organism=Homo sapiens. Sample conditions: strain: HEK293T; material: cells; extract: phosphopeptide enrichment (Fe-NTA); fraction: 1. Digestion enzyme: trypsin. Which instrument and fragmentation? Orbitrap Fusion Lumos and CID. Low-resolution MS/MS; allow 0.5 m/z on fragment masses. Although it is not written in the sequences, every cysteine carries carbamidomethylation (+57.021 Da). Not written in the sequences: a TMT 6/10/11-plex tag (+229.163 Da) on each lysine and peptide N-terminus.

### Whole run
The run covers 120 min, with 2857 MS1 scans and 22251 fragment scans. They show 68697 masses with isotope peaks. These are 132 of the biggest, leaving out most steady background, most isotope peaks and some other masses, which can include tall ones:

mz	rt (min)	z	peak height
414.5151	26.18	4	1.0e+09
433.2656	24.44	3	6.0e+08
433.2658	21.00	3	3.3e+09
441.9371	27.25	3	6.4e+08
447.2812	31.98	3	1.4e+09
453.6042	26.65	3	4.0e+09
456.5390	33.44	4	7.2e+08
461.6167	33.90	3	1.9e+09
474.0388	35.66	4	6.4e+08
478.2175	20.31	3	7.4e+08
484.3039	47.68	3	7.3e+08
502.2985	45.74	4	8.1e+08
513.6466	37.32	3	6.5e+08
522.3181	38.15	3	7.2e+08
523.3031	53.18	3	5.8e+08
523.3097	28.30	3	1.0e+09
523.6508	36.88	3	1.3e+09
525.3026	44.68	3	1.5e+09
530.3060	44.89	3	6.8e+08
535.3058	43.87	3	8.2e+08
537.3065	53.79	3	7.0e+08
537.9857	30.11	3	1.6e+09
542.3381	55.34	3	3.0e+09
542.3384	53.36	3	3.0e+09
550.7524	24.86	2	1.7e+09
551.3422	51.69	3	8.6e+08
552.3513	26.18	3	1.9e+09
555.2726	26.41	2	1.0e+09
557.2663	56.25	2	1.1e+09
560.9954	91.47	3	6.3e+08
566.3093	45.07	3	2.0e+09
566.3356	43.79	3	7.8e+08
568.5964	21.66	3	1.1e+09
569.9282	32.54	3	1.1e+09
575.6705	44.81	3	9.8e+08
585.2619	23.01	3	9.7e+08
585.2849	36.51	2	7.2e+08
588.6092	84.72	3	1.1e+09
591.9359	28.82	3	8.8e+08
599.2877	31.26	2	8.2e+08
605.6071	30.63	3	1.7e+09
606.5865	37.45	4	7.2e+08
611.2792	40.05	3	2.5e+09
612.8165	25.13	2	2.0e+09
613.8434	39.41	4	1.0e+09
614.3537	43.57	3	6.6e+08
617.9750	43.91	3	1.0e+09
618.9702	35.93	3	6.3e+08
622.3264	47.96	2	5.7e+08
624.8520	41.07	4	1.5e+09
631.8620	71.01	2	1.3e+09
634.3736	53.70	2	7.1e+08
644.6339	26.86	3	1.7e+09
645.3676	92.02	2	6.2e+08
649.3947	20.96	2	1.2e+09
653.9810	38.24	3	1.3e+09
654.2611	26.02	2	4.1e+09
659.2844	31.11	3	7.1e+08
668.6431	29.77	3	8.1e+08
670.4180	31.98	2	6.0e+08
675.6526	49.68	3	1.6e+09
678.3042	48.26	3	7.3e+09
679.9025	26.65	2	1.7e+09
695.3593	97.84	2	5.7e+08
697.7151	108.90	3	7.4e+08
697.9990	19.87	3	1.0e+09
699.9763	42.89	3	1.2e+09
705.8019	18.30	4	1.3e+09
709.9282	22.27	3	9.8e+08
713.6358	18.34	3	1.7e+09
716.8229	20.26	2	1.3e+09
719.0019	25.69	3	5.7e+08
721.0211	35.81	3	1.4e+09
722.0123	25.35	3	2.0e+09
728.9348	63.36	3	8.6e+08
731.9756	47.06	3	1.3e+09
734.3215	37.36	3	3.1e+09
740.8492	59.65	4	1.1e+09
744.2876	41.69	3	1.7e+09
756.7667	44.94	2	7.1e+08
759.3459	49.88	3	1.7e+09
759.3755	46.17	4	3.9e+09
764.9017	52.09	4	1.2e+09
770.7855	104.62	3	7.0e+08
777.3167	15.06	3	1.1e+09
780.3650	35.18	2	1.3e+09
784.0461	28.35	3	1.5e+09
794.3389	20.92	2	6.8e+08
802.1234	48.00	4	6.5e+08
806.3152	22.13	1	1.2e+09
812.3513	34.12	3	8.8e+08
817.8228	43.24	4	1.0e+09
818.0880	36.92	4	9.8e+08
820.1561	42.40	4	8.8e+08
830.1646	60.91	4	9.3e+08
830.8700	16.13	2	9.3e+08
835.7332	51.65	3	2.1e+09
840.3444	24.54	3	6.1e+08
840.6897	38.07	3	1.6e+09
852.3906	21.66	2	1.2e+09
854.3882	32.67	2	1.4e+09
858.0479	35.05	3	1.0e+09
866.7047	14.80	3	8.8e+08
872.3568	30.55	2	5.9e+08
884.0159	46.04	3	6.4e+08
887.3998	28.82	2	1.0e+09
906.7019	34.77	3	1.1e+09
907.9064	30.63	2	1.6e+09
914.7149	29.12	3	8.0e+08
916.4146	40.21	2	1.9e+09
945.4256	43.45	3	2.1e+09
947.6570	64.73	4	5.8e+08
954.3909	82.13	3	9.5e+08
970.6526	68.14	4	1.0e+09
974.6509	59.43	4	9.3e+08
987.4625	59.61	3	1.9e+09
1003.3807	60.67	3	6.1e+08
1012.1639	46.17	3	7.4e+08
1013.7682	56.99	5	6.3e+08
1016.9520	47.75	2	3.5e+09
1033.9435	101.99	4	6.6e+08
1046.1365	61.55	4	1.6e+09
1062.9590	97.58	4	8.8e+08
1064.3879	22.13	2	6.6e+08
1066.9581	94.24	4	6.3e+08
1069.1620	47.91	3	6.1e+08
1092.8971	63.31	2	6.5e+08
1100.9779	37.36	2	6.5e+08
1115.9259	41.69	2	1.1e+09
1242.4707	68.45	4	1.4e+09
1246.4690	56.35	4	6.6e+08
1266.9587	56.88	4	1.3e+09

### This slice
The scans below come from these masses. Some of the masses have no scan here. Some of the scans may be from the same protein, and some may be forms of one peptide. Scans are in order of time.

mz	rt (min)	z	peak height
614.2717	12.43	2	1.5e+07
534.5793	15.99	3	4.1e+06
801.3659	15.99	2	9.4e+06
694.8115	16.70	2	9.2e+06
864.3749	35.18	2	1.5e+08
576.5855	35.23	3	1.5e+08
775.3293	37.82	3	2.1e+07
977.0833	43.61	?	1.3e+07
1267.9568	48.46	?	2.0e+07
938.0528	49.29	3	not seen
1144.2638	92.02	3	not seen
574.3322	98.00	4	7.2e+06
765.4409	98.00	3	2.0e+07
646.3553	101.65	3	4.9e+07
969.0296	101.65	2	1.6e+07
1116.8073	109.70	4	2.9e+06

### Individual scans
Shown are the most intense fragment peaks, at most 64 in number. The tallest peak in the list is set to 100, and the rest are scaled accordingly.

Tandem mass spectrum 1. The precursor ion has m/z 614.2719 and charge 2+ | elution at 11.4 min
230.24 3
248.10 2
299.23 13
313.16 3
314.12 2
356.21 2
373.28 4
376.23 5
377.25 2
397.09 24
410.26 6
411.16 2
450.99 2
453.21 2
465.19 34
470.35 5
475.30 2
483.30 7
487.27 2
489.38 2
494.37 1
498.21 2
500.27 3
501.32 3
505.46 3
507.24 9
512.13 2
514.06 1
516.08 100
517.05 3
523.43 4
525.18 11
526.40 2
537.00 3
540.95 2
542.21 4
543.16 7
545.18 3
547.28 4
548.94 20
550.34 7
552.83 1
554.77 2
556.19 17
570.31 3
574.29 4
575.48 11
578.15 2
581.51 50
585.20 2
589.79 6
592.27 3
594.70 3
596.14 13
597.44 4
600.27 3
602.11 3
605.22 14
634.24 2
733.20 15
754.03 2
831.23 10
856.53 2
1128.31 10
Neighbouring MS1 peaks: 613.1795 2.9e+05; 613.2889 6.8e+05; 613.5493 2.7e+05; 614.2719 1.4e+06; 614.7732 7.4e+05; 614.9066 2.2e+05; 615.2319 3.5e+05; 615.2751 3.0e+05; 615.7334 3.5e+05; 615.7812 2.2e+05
Matches:
  S(+79.97)PS(+79.97)PPPTR	low
  S(+79.97)PSPPPT(+79.97)R	very low
Annotation under the best match:
230.24 3 none
248.10 2 none
299.23 13 none
313.16 3 none
314.12 2 none
356.21 2 none
373.28 4 y(3)
376.23 5 none
377.25 2 none
397.09 24 b(1)
410.26 6 none
411.16 2 none
450.99 2 none
453.21 2 y(4)-NH3
465.19 34 none
470.35 5 y(4)
475.30 2 none
483.30 7 none
487.27 2 none
489.38 2 none
494.37 1 none
498.21 2 none
500.27 3 none
501.32 3 none
505.46 3 none
507.24 9 none
512.13 2 none
514.06 1 none
516.08 100 none
517.05 3 none
523.43 4 none
525.18 11 none
526.40 2 none
537.00 3 none
540.95 2 none
542.21 4 none
543.16 7 none
545.18 3 none
547.28 4 none
548.94 20 none
550.34 7 y(5)-NH3
552.83 1 none
554.77 2 none
556.19 17 none
570.31 3 none
574.29 4 none
575.48 11 none
578.15 2 none
581.51 50 none
585.20 2 none
589.79 6 none
592.27 3 none
594.70 3 none
596.14 13 none
597.44 4 none
600.27 3 none
602.11 3 none
605.22 14 precursor-H2O^2+
634.24 2 none
733.20 15 y(7)-H3PO4
754.03 2 none
831.23 10 y(7)
856.53 2 none
1128.31 10 none

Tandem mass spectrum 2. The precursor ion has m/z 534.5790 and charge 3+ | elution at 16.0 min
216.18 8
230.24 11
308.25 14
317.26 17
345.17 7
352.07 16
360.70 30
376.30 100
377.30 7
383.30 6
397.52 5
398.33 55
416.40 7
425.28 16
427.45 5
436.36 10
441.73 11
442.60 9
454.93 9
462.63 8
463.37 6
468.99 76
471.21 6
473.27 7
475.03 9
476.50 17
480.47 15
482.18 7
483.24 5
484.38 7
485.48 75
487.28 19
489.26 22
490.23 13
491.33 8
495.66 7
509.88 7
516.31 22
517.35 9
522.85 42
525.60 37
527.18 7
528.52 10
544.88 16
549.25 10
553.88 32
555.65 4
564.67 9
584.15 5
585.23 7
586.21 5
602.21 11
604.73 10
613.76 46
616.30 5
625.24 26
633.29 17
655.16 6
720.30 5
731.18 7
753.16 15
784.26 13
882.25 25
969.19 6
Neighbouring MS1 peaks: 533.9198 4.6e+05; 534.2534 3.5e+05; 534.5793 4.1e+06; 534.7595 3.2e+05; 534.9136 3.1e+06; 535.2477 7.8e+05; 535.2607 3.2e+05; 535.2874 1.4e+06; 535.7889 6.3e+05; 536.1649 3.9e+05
Matches:
  S(+79.97)LY(+79.97)EETNK	very high
Annotation:
216.18 8 none
230.24 11 none
308.25 14 none
317.26 17 none
345.17 7 none
352.07 16 none
360.70 30 y(4)^2+
376.30 100 y(1)
377.30 7 y(1) M+1
383.30 6 none
397.52 5 none
398.33 55 none
416.40 7 none
425.28 16 y(5)^2+
427.45 5 none
436.36 10 none
441.73 11 b(4)^2+
442.60 9 none
454.93 9 none
462.63 8 none
463.37 6 none
468.99 76 none
471.21 6 none
473.27 7 y(2)-NH3
475.03 9 none
476.50 17 none
480.47 15 none
482.18 7 a(2)
483.24 5 none
484.38 7 none
485.48 75 none
487.28 19 none
489.26 22 none
490.23 13 none
491.33 8 none
495.66 7 none
509.88 7 none
516.31 22 none
517.35 9 none
522.85 42 none
525.60 37 none
527.18 7 none
528.52 10 precursor-H2O^3+
544.88 16 none
549.25 10 none
553.88 32 none
555.65 4 none
564.67 9 b(7)-H3PO4^2+
584.15 5 none
585.23 7 none
586.21 5 none
602.21 11 none
604.73 10 b(7)-H2O^2+
613.76 46 b(7)^2+
616.30 5 none
625.24 26 none
633.29 17 none
655.16 6 b(3)-H3PO4
720.30 5 y(4)
731.18 7 none
753.16 15 b(3)
784.26 13 b(4)-H3PO4
882.25 25 b(4)
969.19 6 none

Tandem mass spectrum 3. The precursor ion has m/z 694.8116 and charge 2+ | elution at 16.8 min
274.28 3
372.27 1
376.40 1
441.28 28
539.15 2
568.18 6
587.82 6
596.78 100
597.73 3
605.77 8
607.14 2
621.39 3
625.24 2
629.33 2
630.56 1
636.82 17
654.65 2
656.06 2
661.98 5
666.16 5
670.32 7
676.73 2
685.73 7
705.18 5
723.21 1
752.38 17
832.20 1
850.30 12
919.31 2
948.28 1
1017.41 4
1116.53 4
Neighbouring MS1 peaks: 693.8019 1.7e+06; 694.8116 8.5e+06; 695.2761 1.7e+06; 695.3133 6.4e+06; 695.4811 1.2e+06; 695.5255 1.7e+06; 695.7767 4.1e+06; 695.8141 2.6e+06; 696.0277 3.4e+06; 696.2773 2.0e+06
Matches:
  AAS(+79.97)PSPQS(+79.97)VR	high
  AAS(+79.97)PS(+79.97)PQSVR	very low
Annotation under the best match:
274.28 3 y(2)
372.27 1 b(2)
376.40 1 none
441.28 28 y(3) or b(3)-H3PO4
539.15 2 none
568.18 6 y(5)-H3PO4
587.82 6 none
596.78 100 none
597.73 3 none
605.77 8 none
607.14 2 none
621.39 3 none
625.24 2 b(5)-H3PO4
629.33 2 none
630.56 1 none
636.82 17 none
654.65 2 none
656.06 2 none
661.98 5 none
666.16 5 y(5)
670.32 7 none
676.73 2 none
685.73 7 precursor-H2O^2+
705.18 5 b(5)-H2O
723.21 1 none
752.38 17 y(7)-H3PO4
832.20 1 none
850.30 12 y(7)
919.31 2 y(8)-H3PO4
948.28 1 none
1017.41 4 none
1116.53 4 b(9)-H3PO4

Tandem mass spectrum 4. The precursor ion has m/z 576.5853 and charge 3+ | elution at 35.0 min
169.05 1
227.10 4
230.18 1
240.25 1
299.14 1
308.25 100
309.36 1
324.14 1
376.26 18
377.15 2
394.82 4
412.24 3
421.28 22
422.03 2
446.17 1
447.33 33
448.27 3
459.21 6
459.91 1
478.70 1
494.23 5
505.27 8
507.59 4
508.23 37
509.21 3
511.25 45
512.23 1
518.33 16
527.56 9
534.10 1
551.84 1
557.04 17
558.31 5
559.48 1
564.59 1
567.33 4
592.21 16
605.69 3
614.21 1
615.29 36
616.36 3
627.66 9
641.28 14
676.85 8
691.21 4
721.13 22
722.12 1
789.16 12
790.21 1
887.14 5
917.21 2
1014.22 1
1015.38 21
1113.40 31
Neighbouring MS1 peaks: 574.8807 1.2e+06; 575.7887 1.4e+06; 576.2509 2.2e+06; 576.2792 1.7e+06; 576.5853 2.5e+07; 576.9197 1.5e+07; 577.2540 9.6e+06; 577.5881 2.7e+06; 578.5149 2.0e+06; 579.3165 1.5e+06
Matches:
  S(+79.97)VS(+79.97)GS(+79.97)PEPAAK	very high
Annotation:
169.05 1 none
227.10 4 none
230.18 1 none
240.25 1 none
299.14 1 none
308.25 100 y(4)^2+
309.36 1 none
324.14 1 none
376.26 18 y(1)
377.15 2 y(1) M+1
394.82 4 none
412.24 3 y(6)-H2O^2+
421.28 22 y(6)^2+
422.03 2 none
446.17 1 none
447.33 33 y(2)
448.27 3 y(2) M+1
459.21 6 none
459.91 1 none
478.70 1 none
494.23 5 none
505.27 8 none
507.59 4 none
508.23 37 b(7)-H3PO4^2+
509.21 3 none
511.25 45 none
512.23 1 none
518.33 16 y(3)
527.56 9 none
534.10 1 none
551.84 1 none
557.04 17 b(7)^2+ or b(8)-H3PO4^2+
558.31 5 none
559.48 1 none
564.59 1 none
567.33 4 none
592.21 16 b(9)-H3PO4^2+
605.69 3 b(8)^2+
614.21 1 none
615.29 36 y(4)
616.36 3 y(4) M+1
627.66 9 b(10)-H3PO4^2+
641.28 14 b(9)^2+
676.85 8 b(10)^2+
691.21 4 none
721.13 22 none
722.12 1 none
789.16 12 none
790.21 1 none
887.14 5 b(5)
917.21 2 none
1014.22 1 none
1015.38 21 b(7)-H3PO4
1113.40 31 b(7)

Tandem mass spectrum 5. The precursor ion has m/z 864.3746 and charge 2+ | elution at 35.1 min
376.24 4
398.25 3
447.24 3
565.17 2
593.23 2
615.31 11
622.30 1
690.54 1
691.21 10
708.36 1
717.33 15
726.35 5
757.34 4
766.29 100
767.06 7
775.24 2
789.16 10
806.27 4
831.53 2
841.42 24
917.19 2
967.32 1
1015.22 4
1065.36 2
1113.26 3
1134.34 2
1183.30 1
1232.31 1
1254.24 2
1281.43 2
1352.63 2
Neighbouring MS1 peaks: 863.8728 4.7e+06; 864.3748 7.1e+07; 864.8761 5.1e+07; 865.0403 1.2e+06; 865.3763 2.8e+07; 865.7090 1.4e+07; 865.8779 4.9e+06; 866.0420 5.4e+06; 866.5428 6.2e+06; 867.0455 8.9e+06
The same neutral mass as scan 4, at another charge and at about the same time. Shared peaks include that scan's b(7), y(1), y(2) and y(4).
Matches:
  S(+79.97)VS(+79.97)GS(+79.97)PEPAAK	very high
Annotation:
376.24 4 y(1)
398.25 3 b(2)-H3PO4
447.24 3 y(2)
565.17 2 b(3)-H3PO4
593.23 2 none
615.31 11 y(4)
622.30 1 b(4)-H3PO4
690.54 1 none
691.21 10 none
708.36 1 none
717.33 15 none
726.35 5 y(5)-H2O
757.34 4 none
766.29 100 none
767.06 7 none
775.24 2 none
789.16 10 b(5)-H3PO4
806.27 4 none
831.53 2 none
841.42 24 y(6)
917.19 2 none
967.32 1 none
1015.22 4 b(7)-H3PO4
1065.36 2 none
1113.26 3 b(7)
1134.34 2 none
1183.30 1 b(9)-H3PO4
1232.31 1 none
1254.24 2 none
1281.43 2 b(9)
1352.63 2 none

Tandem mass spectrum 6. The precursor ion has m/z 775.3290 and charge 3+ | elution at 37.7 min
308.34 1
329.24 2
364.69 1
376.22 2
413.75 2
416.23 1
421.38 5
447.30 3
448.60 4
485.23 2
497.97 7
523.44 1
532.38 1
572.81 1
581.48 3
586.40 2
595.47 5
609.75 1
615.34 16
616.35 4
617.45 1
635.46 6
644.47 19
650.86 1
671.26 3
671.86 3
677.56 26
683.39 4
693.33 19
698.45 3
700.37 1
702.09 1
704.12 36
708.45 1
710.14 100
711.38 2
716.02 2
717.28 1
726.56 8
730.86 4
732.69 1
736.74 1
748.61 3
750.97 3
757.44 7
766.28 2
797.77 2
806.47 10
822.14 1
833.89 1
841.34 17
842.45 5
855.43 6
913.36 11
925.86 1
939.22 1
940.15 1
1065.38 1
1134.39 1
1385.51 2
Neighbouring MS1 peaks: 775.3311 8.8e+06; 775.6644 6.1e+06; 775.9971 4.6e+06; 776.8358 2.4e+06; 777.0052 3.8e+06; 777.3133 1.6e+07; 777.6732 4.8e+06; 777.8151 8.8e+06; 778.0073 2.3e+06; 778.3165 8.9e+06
Relative to scan 5, the neutral mass is about 596.23 Da heavier. Recurring here: scan 5's y(1), y(2), y(4) and y(6).
Matches:
  VSS(+79.97)SRS(+79.97)VS(+79.97)GS(+79.97)PEPAAK	moderate
  VSSS(+79.97)RS(+79.97)VS(+79.97)GS(+79.97)PEPAAK	very low
  VS(+79.97)SSRS(+79.97)VS(+79.97)GS(+79.97)PEPAAK	very low
Annotation under the best match:
308.34 1 none
329.24 2 none
364.69 1 none
376.22 2 y(1)
413.75 2 b(5)^2+
416.23 1 none
421.38 5 y(6)^2+
447.30 3 y(2)
448.60 4 b(6)-H3PO4^2+
485.23 2 none
497.97 7 b(7)-H3PO4^2+
523.44 1 none
532.38 1 none
572.81 1 none
581.48 3 none
586.40 2 none
595.47 5 none
609.75 1 none
615.34 16 y(4)
616.35 4 y(4) M+1
617.45 1 none
635.46 6 none
644.47 19 none
650.86 1 none
671.26 3 none
671.86 3 none
677.56 26 none
683.39 4 none
693.33 19 b(10)-H3PO4^2+
698.45 3 none
700.37 1 none
702.09 1 none
704.12 36 none
708.45 1 none
710.14 100 none
711.38 2 none
716.02 2 none
717.28 1 none
726.56 8 y(5)-H2O
730.86 4 none
732.69 1 none
736.74 1 none
748.61 3 none
750.97 3 none
757.44 7 none
766.28 2 none
797.77 2 none
806.47 10 b(12)-H3PO4^2+
822.14 1 none
833.89 1 none
841.34 17 y(6)
842.45 5 y(6) M+1
855.43 6 none
913.36 11 none
925.86 1 none
939.22 1 none
940.15 1 none
1065.38 1 none
1134.39 1 none
1385.51 2 b(10)-H3PO4

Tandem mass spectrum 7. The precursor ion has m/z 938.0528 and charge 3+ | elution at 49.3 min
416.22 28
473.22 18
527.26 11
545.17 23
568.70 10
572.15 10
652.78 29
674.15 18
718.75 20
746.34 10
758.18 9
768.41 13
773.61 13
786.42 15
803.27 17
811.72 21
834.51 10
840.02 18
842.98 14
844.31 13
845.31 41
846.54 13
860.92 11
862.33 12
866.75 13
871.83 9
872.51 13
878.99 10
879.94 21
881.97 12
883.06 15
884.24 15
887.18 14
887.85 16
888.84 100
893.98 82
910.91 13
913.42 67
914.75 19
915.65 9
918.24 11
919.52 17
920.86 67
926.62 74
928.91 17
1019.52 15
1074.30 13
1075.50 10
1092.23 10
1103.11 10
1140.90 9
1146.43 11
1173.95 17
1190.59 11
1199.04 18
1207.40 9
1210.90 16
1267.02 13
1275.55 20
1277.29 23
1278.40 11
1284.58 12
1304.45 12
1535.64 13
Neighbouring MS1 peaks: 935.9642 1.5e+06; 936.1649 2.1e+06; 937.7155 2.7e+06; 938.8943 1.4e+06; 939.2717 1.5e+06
Matches:
  DDASQVSSTSNDVSSS(+79.97)DFEEGPSR	moderate
  DDASQVSSTSNDVSS(+79.97)SDFEEGPSR	very low
Annotation under the best match:
416.22 28 y(4)
473.22 18 none
527.26 11 y(5)-H2O
545.17 23 y(5)
568.70 10 none
572.15 10 none
652.78 29 none
674.15 18 y(6)
718.75 20 b(12)^2+
746.34 10 b(5) or y(13)^2+
758.18 9 none
768.41 13 b(13)^2+
773.61 13 none
786.42 15 none
803.27 17 none
811.72 21 b(14)^2+
834.51 10 none
840.02 18 none
842.98 14 none
844.31 13 none
845.31 41 b(6)
846.54 13 none
860.92 11 none
862.33 12 none
866.75 13 none
871.83 9 none
872.51 13 none
878.99 10 none
879.94 21 none
881.97 12 none
883.06 15 none
884.24 15 none
887.18 14 none
887.85 16 none
888.84 100 y(16)-NH3^2+ or y(16)-H2O^2+
893.98 82 none
910.91 13 none
913.42 67 none
914.75 19 none
915.65 9 none
918.24 11 y(8)-H2O
919.52 17 none
920.86 67 none
926.62 74 none
928.91 17 none
1019.52 15 b(8)
1074.30 13 none
1075.50 10 none
1092.23 10 none
1103.11 10 y(9)
1140.90 9 none
1146.43 11 none
1173.95 17 none
1190.59 11 none
1199.04 18 b(20)^2+
1207.40 9 b(10)
1210.90 16 none
1267.02 13 b(22)-H2O^2+
1275.55 20 none
1277.29 23 y(11)
1278.40 11 y(11) M+1
1284.58 12 none
1304.45 12 b(11)-NH3
1535.64 13 b(13)

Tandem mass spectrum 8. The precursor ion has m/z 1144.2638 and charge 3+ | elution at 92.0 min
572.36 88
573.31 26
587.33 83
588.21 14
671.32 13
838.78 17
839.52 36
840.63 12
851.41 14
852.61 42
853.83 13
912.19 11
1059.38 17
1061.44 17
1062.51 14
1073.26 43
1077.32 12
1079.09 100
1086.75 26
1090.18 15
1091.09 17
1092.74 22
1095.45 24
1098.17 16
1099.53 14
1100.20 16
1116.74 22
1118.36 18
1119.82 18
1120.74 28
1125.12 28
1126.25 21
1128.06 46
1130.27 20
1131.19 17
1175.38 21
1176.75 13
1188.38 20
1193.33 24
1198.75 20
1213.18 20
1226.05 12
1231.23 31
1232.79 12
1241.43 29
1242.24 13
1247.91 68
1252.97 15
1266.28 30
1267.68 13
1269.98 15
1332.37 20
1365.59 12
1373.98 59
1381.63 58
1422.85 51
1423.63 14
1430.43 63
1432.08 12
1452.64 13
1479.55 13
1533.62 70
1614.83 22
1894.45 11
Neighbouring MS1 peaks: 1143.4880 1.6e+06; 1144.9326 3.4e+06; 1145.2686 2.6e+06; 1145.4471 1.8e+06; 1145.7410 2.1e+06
Matches:
  KPPAPPSPVQSQS(+79.97)PSTNWS(+79.97)PAVPVK	low
  KPPAPPSPVQSQSPS(+79.97)TNWS(+79.97)PAVPVK	very low
  KPPAPPSPVQS(+79.97)QSPSTNWS(+79.97)PAVPVK	very low
  KPPAPPSPVQSQSPST(+79.97)NWS(+79.97)PAVPVK	very low
Annotation under the best match:
572.36 88 y(3)
573.31 26 y(3) M+1
587.33 83 b(1)
588.21 14 b(1) M+1
671.32 13 y(4)
838.78 17 none
839.52 36 y(6)
840.63 12 y(6) M+1
851.41 14 none
852.61 42 b(4)
853.83 13 none
912.19 11 none
1059.38 17 none
1061.44 17 none
1062.51 14 none
1073.26 43 none
1077.32 12 none
1079.09 100 none
1086.75 26 none
1090.18 15 none
1091.09 17 none
1092.74 22 none
1095.45 24 none
1098.17 16 none
1099.53 14 none
1100.20 16 none
1116.74 22 b(7)-NH3
1118.36 18 none
1119.82 18 none
1120.74 28 none
1125.12 28 none
1126.25 21 none
1128.06 46 none
1130.27 20 none
1131.19 17 none
1175.38 21 none
1176.75 13 none
1188.38 20 none
1193.33 24 y(19)^2+
1198.75 20 none
1213.18 20 b(18)^2+
1226.05 12 none
1231.23 31 none
1232.79 12 y(20)-H2O^2+
1241.43 29 y(20)^2+ or y(21)-H3PO4^2+
1242.24 13 none
1247.91 68 b(19)-H3PO4^2+
1252.97 15 none
1266.28 30 none
1267.68 13 none
1269.98 15 none
1332.37 20 none
1365.59 12 none
1373.98 59 y(23)^2+ or y(24)-H3PO4^2+
1381.63 58 b(22)-H3PO4^2+
1422.85 51 y(24)^2+
1423.63 14 none
1430.43 63 b(22)^2+
1432.08 12 none
1452.64 13 none
1479.55 13 b(24)-H3PO4^2+
1533.62 70 none
1614.83 22 none
1894.45 11 none

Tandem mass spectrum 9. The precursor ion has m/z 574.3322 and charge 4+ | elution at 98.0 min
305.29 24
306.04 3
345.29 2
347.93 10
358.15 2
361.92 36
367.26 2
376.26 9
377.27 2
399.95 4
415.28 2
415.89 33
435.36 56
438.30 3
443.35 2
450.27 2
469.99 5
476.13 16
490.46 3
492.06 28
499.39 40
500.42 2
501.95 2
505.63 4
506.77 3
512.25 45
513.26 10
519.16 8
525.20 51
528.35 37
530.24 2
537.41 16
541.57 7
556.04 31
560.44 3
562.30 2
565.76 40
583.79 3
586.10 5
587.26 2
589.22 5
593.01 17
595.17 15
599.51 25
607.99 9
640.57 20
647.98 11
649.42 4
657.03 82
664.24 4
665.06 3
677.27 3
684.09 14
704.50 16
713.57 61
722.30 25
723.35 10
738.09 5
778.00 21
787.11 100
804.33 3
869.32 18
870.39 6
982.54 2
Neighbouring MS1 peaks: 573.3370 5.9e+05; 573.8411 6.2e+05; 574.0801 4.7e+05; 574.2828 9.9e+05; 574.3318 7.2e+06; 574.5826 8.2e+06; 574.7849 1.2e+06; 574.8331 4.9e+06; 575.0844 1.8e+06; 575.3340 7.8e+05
Matches:
  PGQPLFLDSIS(+79.97)PKK	very high
Annotation:
305.29 24 b(4)^2+
306.04 3 none
345.29 2 none
347.93 10 none
358.15 2 none
361.92 36 none
367.26 2 none
376.26 9 y(1)
377.27 2 y(1) M+1
399.95 4 none
415.28 2 none
415.89 33 y(3)^2+
435.36 56 none
438.30 3 none
443.35 2 none
450.27 2 none
469.99 5 none
476.13 16 y(8)^3+
490.46 3 none
492.06 28 b(7)^2+
499.39 40 y(4)^2+
500.42 2 none
501.95 2 none
505.63 4 none
506.77 3 none
512.25 45 b(3)
513.26 10 b(3) M+1
519.16 8 none
525.20 51 y(9)^3+
528.35 37 none
530.24 2 none
537.41 16 none
541.57 7 none
556.04 31 y(5)^2+
560.44 3 none
562.30 2 none
565.76 40 none
583.79 3 none
586.10 5 none
587.26 2 none
589.22 5 none
593.01 17 b(9)^2+
595.17 15 y(11)^3+
599.51 25 y(6)^2+
607.99 9 y(7)-H3PO4^2+
640.57 20 none
647.98 11 y(7)-H2O^2+
649.42 4 b(10)^2+
657.03 82 y(7)^2+
664.24 4 y(8)-H3PO4^2+
665.06 3 none
677.27 3 none
684.09 14 b(11)-H3PO4^2+
704.50 16 y(8)-H2O^2+ or b(5)-H2O
713.57 61 y(8)^2+
722.30 25 b(5)
723.35 10 b(5) M+1
738.09 5 y(9)-H3PO4^2+
778.00 21 y(9)-H2O^2+
787.11 100 y(9)^2+
804.33 3 none
869.32 18 b(6)
870.39 6 b(6) M+1
982.54 2 b(7)

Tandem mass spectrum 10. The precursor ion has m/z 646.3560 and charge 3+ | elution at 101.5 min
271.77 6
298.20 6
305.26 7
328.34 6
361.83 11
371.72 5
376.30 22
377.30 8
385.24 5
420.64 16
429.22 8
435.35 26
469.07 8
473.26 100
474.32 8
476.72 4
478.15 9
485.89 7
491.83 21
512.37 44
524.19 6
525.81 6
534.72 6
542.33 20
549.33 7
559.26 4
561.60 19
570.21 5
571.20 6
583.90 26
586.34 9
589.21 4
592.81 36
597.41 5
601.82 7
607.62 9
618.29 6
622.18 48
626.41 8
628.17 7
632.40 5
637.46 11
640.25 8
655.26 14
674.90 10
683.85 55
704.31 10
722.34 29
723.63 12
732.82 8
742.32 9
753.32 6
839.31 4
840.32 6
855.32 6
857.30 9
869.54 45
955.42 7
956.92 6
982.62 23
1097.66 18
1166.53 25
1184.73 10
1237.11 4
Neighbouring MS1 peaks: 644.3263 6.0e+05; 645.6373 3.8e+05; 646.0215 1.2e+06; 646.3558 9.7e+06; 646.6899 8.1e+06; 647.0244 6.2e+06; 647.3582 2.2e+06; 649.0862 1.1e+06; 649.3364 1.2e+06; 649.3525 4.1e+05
Compared with scan 9, this peptide measures about 357.25 Da lighter. Shared peaks include scan 9's b(3), b(5), b(6), b(7), b(7)^2+, b(9)^2+ and y(1). Shifted by that mass, divided by the ion's charge: scan 9's y(7)^2+ to 478.15 (y(6)^2+ here), y(8)^2+ to 534.72 (y(7)^2+ here).
Matches:
  PGQPLFLDSIS(+79.97)PK	very high
Annotation:
271.77 6 y(3)-H3PO4^2+
298.20 6 none
305.26 7 none
328.34 6 y(4)-H3PO4^2+
361.83 11 b(5)^2+
371.72 5 y(5)-H3PO4^2+
376.30 22 y(1)
377.30 8 none
385.24 5 none
420.64 16 none
429.22 8 y(6)-H3PO4^2+
435.35 26 b(6)^2+
469.07 8 none
473.26 100 y(2)
474.32 8 y(2) M+1
476.72 4 none
478.15 9 y(6)^2+
485.89 7 y(7)-H3PO4^2+
491.83 21 b(7)^2+
512.37 44 b(3)
524.19 6 none
525.81 6 y(7)-H2O^2+
534.72 6 y(7)^2+
542.33 20 y(3)-H3PO4
549.33 7 b(8)^2+
559.26 4 y(8)-H3PO4^2+
561.60 19 none
570.21 5 none
571.20 6 none
583.90 26 b(9)-H2O^2+
586.34 9 none
589.21 4 none
592.81 36 b(9)^2+
597.41 5 none
601.82 7 none
607.62 9 none
618.29 6 none
622.18 48 none
626.41 8 none
628.17 7 none
632.40 5 none
637.46 11 none
640.25 8 none
655.26 14 none
674.90 10 none
683.85 55 b(11)-H3PO4^2+
704.31 10 none
722.34 29 b(5)
723.63 12 none
732.82 8 none
742.32 9 none
753.32 6 y(4)
839.31 4 none
840.32 6 none
855.32 6 none
857.30 9 none
869.54 45 b(6)
955.42 7 y(6)
956.92 6 none
982.62 23 b(7)
1097.66 18 b(8)
1166.53 25 none
1184.73 10 b(9)
1237.11 4 none

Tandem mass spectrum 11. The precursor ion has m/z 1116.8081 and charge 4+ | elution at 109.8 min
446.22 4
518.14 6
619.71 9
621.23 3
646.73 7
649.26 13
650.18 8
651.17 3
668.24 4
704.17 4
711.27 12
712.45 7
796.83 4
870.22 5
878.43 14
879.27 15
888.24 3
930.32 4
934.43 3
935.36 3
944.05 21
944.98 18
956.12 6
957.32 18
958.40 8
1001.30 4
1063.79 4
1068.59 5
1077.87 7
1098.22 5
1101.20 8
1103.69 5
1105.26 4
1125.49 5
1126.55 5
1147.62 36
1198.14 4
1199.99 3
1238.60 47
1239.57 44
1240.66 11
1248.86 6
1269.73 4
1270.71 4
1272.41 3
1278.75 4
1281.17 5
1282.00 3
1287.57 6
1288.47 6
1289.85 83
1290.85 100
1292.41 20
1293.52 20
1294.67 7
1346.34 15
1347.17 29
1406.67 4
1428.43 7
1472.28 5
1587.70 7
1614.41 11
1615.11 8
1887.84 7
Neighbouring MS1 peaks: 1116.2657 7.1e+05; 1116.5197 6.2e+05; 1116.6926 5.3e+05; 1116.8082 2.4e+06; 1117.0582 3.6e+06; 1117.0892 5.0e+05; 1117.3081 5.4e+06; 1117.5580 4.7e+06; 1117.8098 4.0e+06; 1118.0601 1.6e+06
Matches: unassigned

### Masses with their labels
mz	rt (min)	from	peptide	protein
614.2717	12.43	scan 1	S(+79.97)PS(+79.97)PPPTR (uncertain)	SRRM1, if the peptide is right
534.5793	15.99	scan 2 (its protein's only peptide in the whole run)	S(+79.97)LY(+79.97)EETNK	TBC1D29P (rests on one peptide)
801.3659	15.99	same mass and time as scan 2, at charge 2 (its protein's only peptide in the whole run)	S(+79.97)LY(+79.97)EETNK	TBC1D29P (rests on one peptide)
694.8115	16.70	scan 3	AAS(+79.97)PSPQS(+79.97)VR (site uncertain)	SRRM1
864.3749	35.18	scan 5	S(+79.97)VS(+79.97)GS(+79.97)PEPAAK	SRRM1
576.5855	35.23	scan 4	S(+79.97)VS(+79.97)GS(+79.97)PEPAAK	SRRM1
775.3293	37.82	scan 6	VSS(+79.97)SRS(+79.97)VS(+79.97)GS(+79.97)PEPAAK (site uncertain)	SRRM1
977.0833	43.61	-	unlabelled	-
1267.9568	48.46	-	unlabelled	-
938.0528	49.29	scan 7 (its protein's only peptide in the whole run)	DDASQVSSTSNDVSSS(+79.97)DFEEGPSR (site uncertain)	JARID2 (rests on one peptide)
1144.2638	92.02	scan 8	KPPAPPSPVQSQS(+79.97)PSTNWS(+79.97)PAVPVK (site uncertain)	SRRM1
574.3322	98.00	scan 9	PGQPLFLDSIS(+79.97)PKK	ZNF800
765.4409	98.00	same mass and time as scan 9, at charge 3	PGQPLFLDSIS(+79.97)PKK	ZNF800
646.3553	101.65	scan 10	PGQPLFLDSIS(+79.97)PK	ZNF800
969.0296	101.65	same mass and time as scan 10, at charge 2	PGQPLFLDSIS(+79.97)PK	ZNF800
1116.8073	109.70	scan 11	unlabelled	-

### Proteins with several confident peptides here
- Scans 3, 4, 5, 6 and 8: 4 peptides of Serine/arginine repetitive matrix protein 1 (SRRM1, Q8IYB3). These scans cover residues 736-745 and 747-787 of its 904 residues. Scan 1 may belong here too.
- Scans 9 and 10: 2 peptides of Zinc finger protein 800 (ZNF800, Q2TB10). These scans cover residues 326-339 of its 664 residues.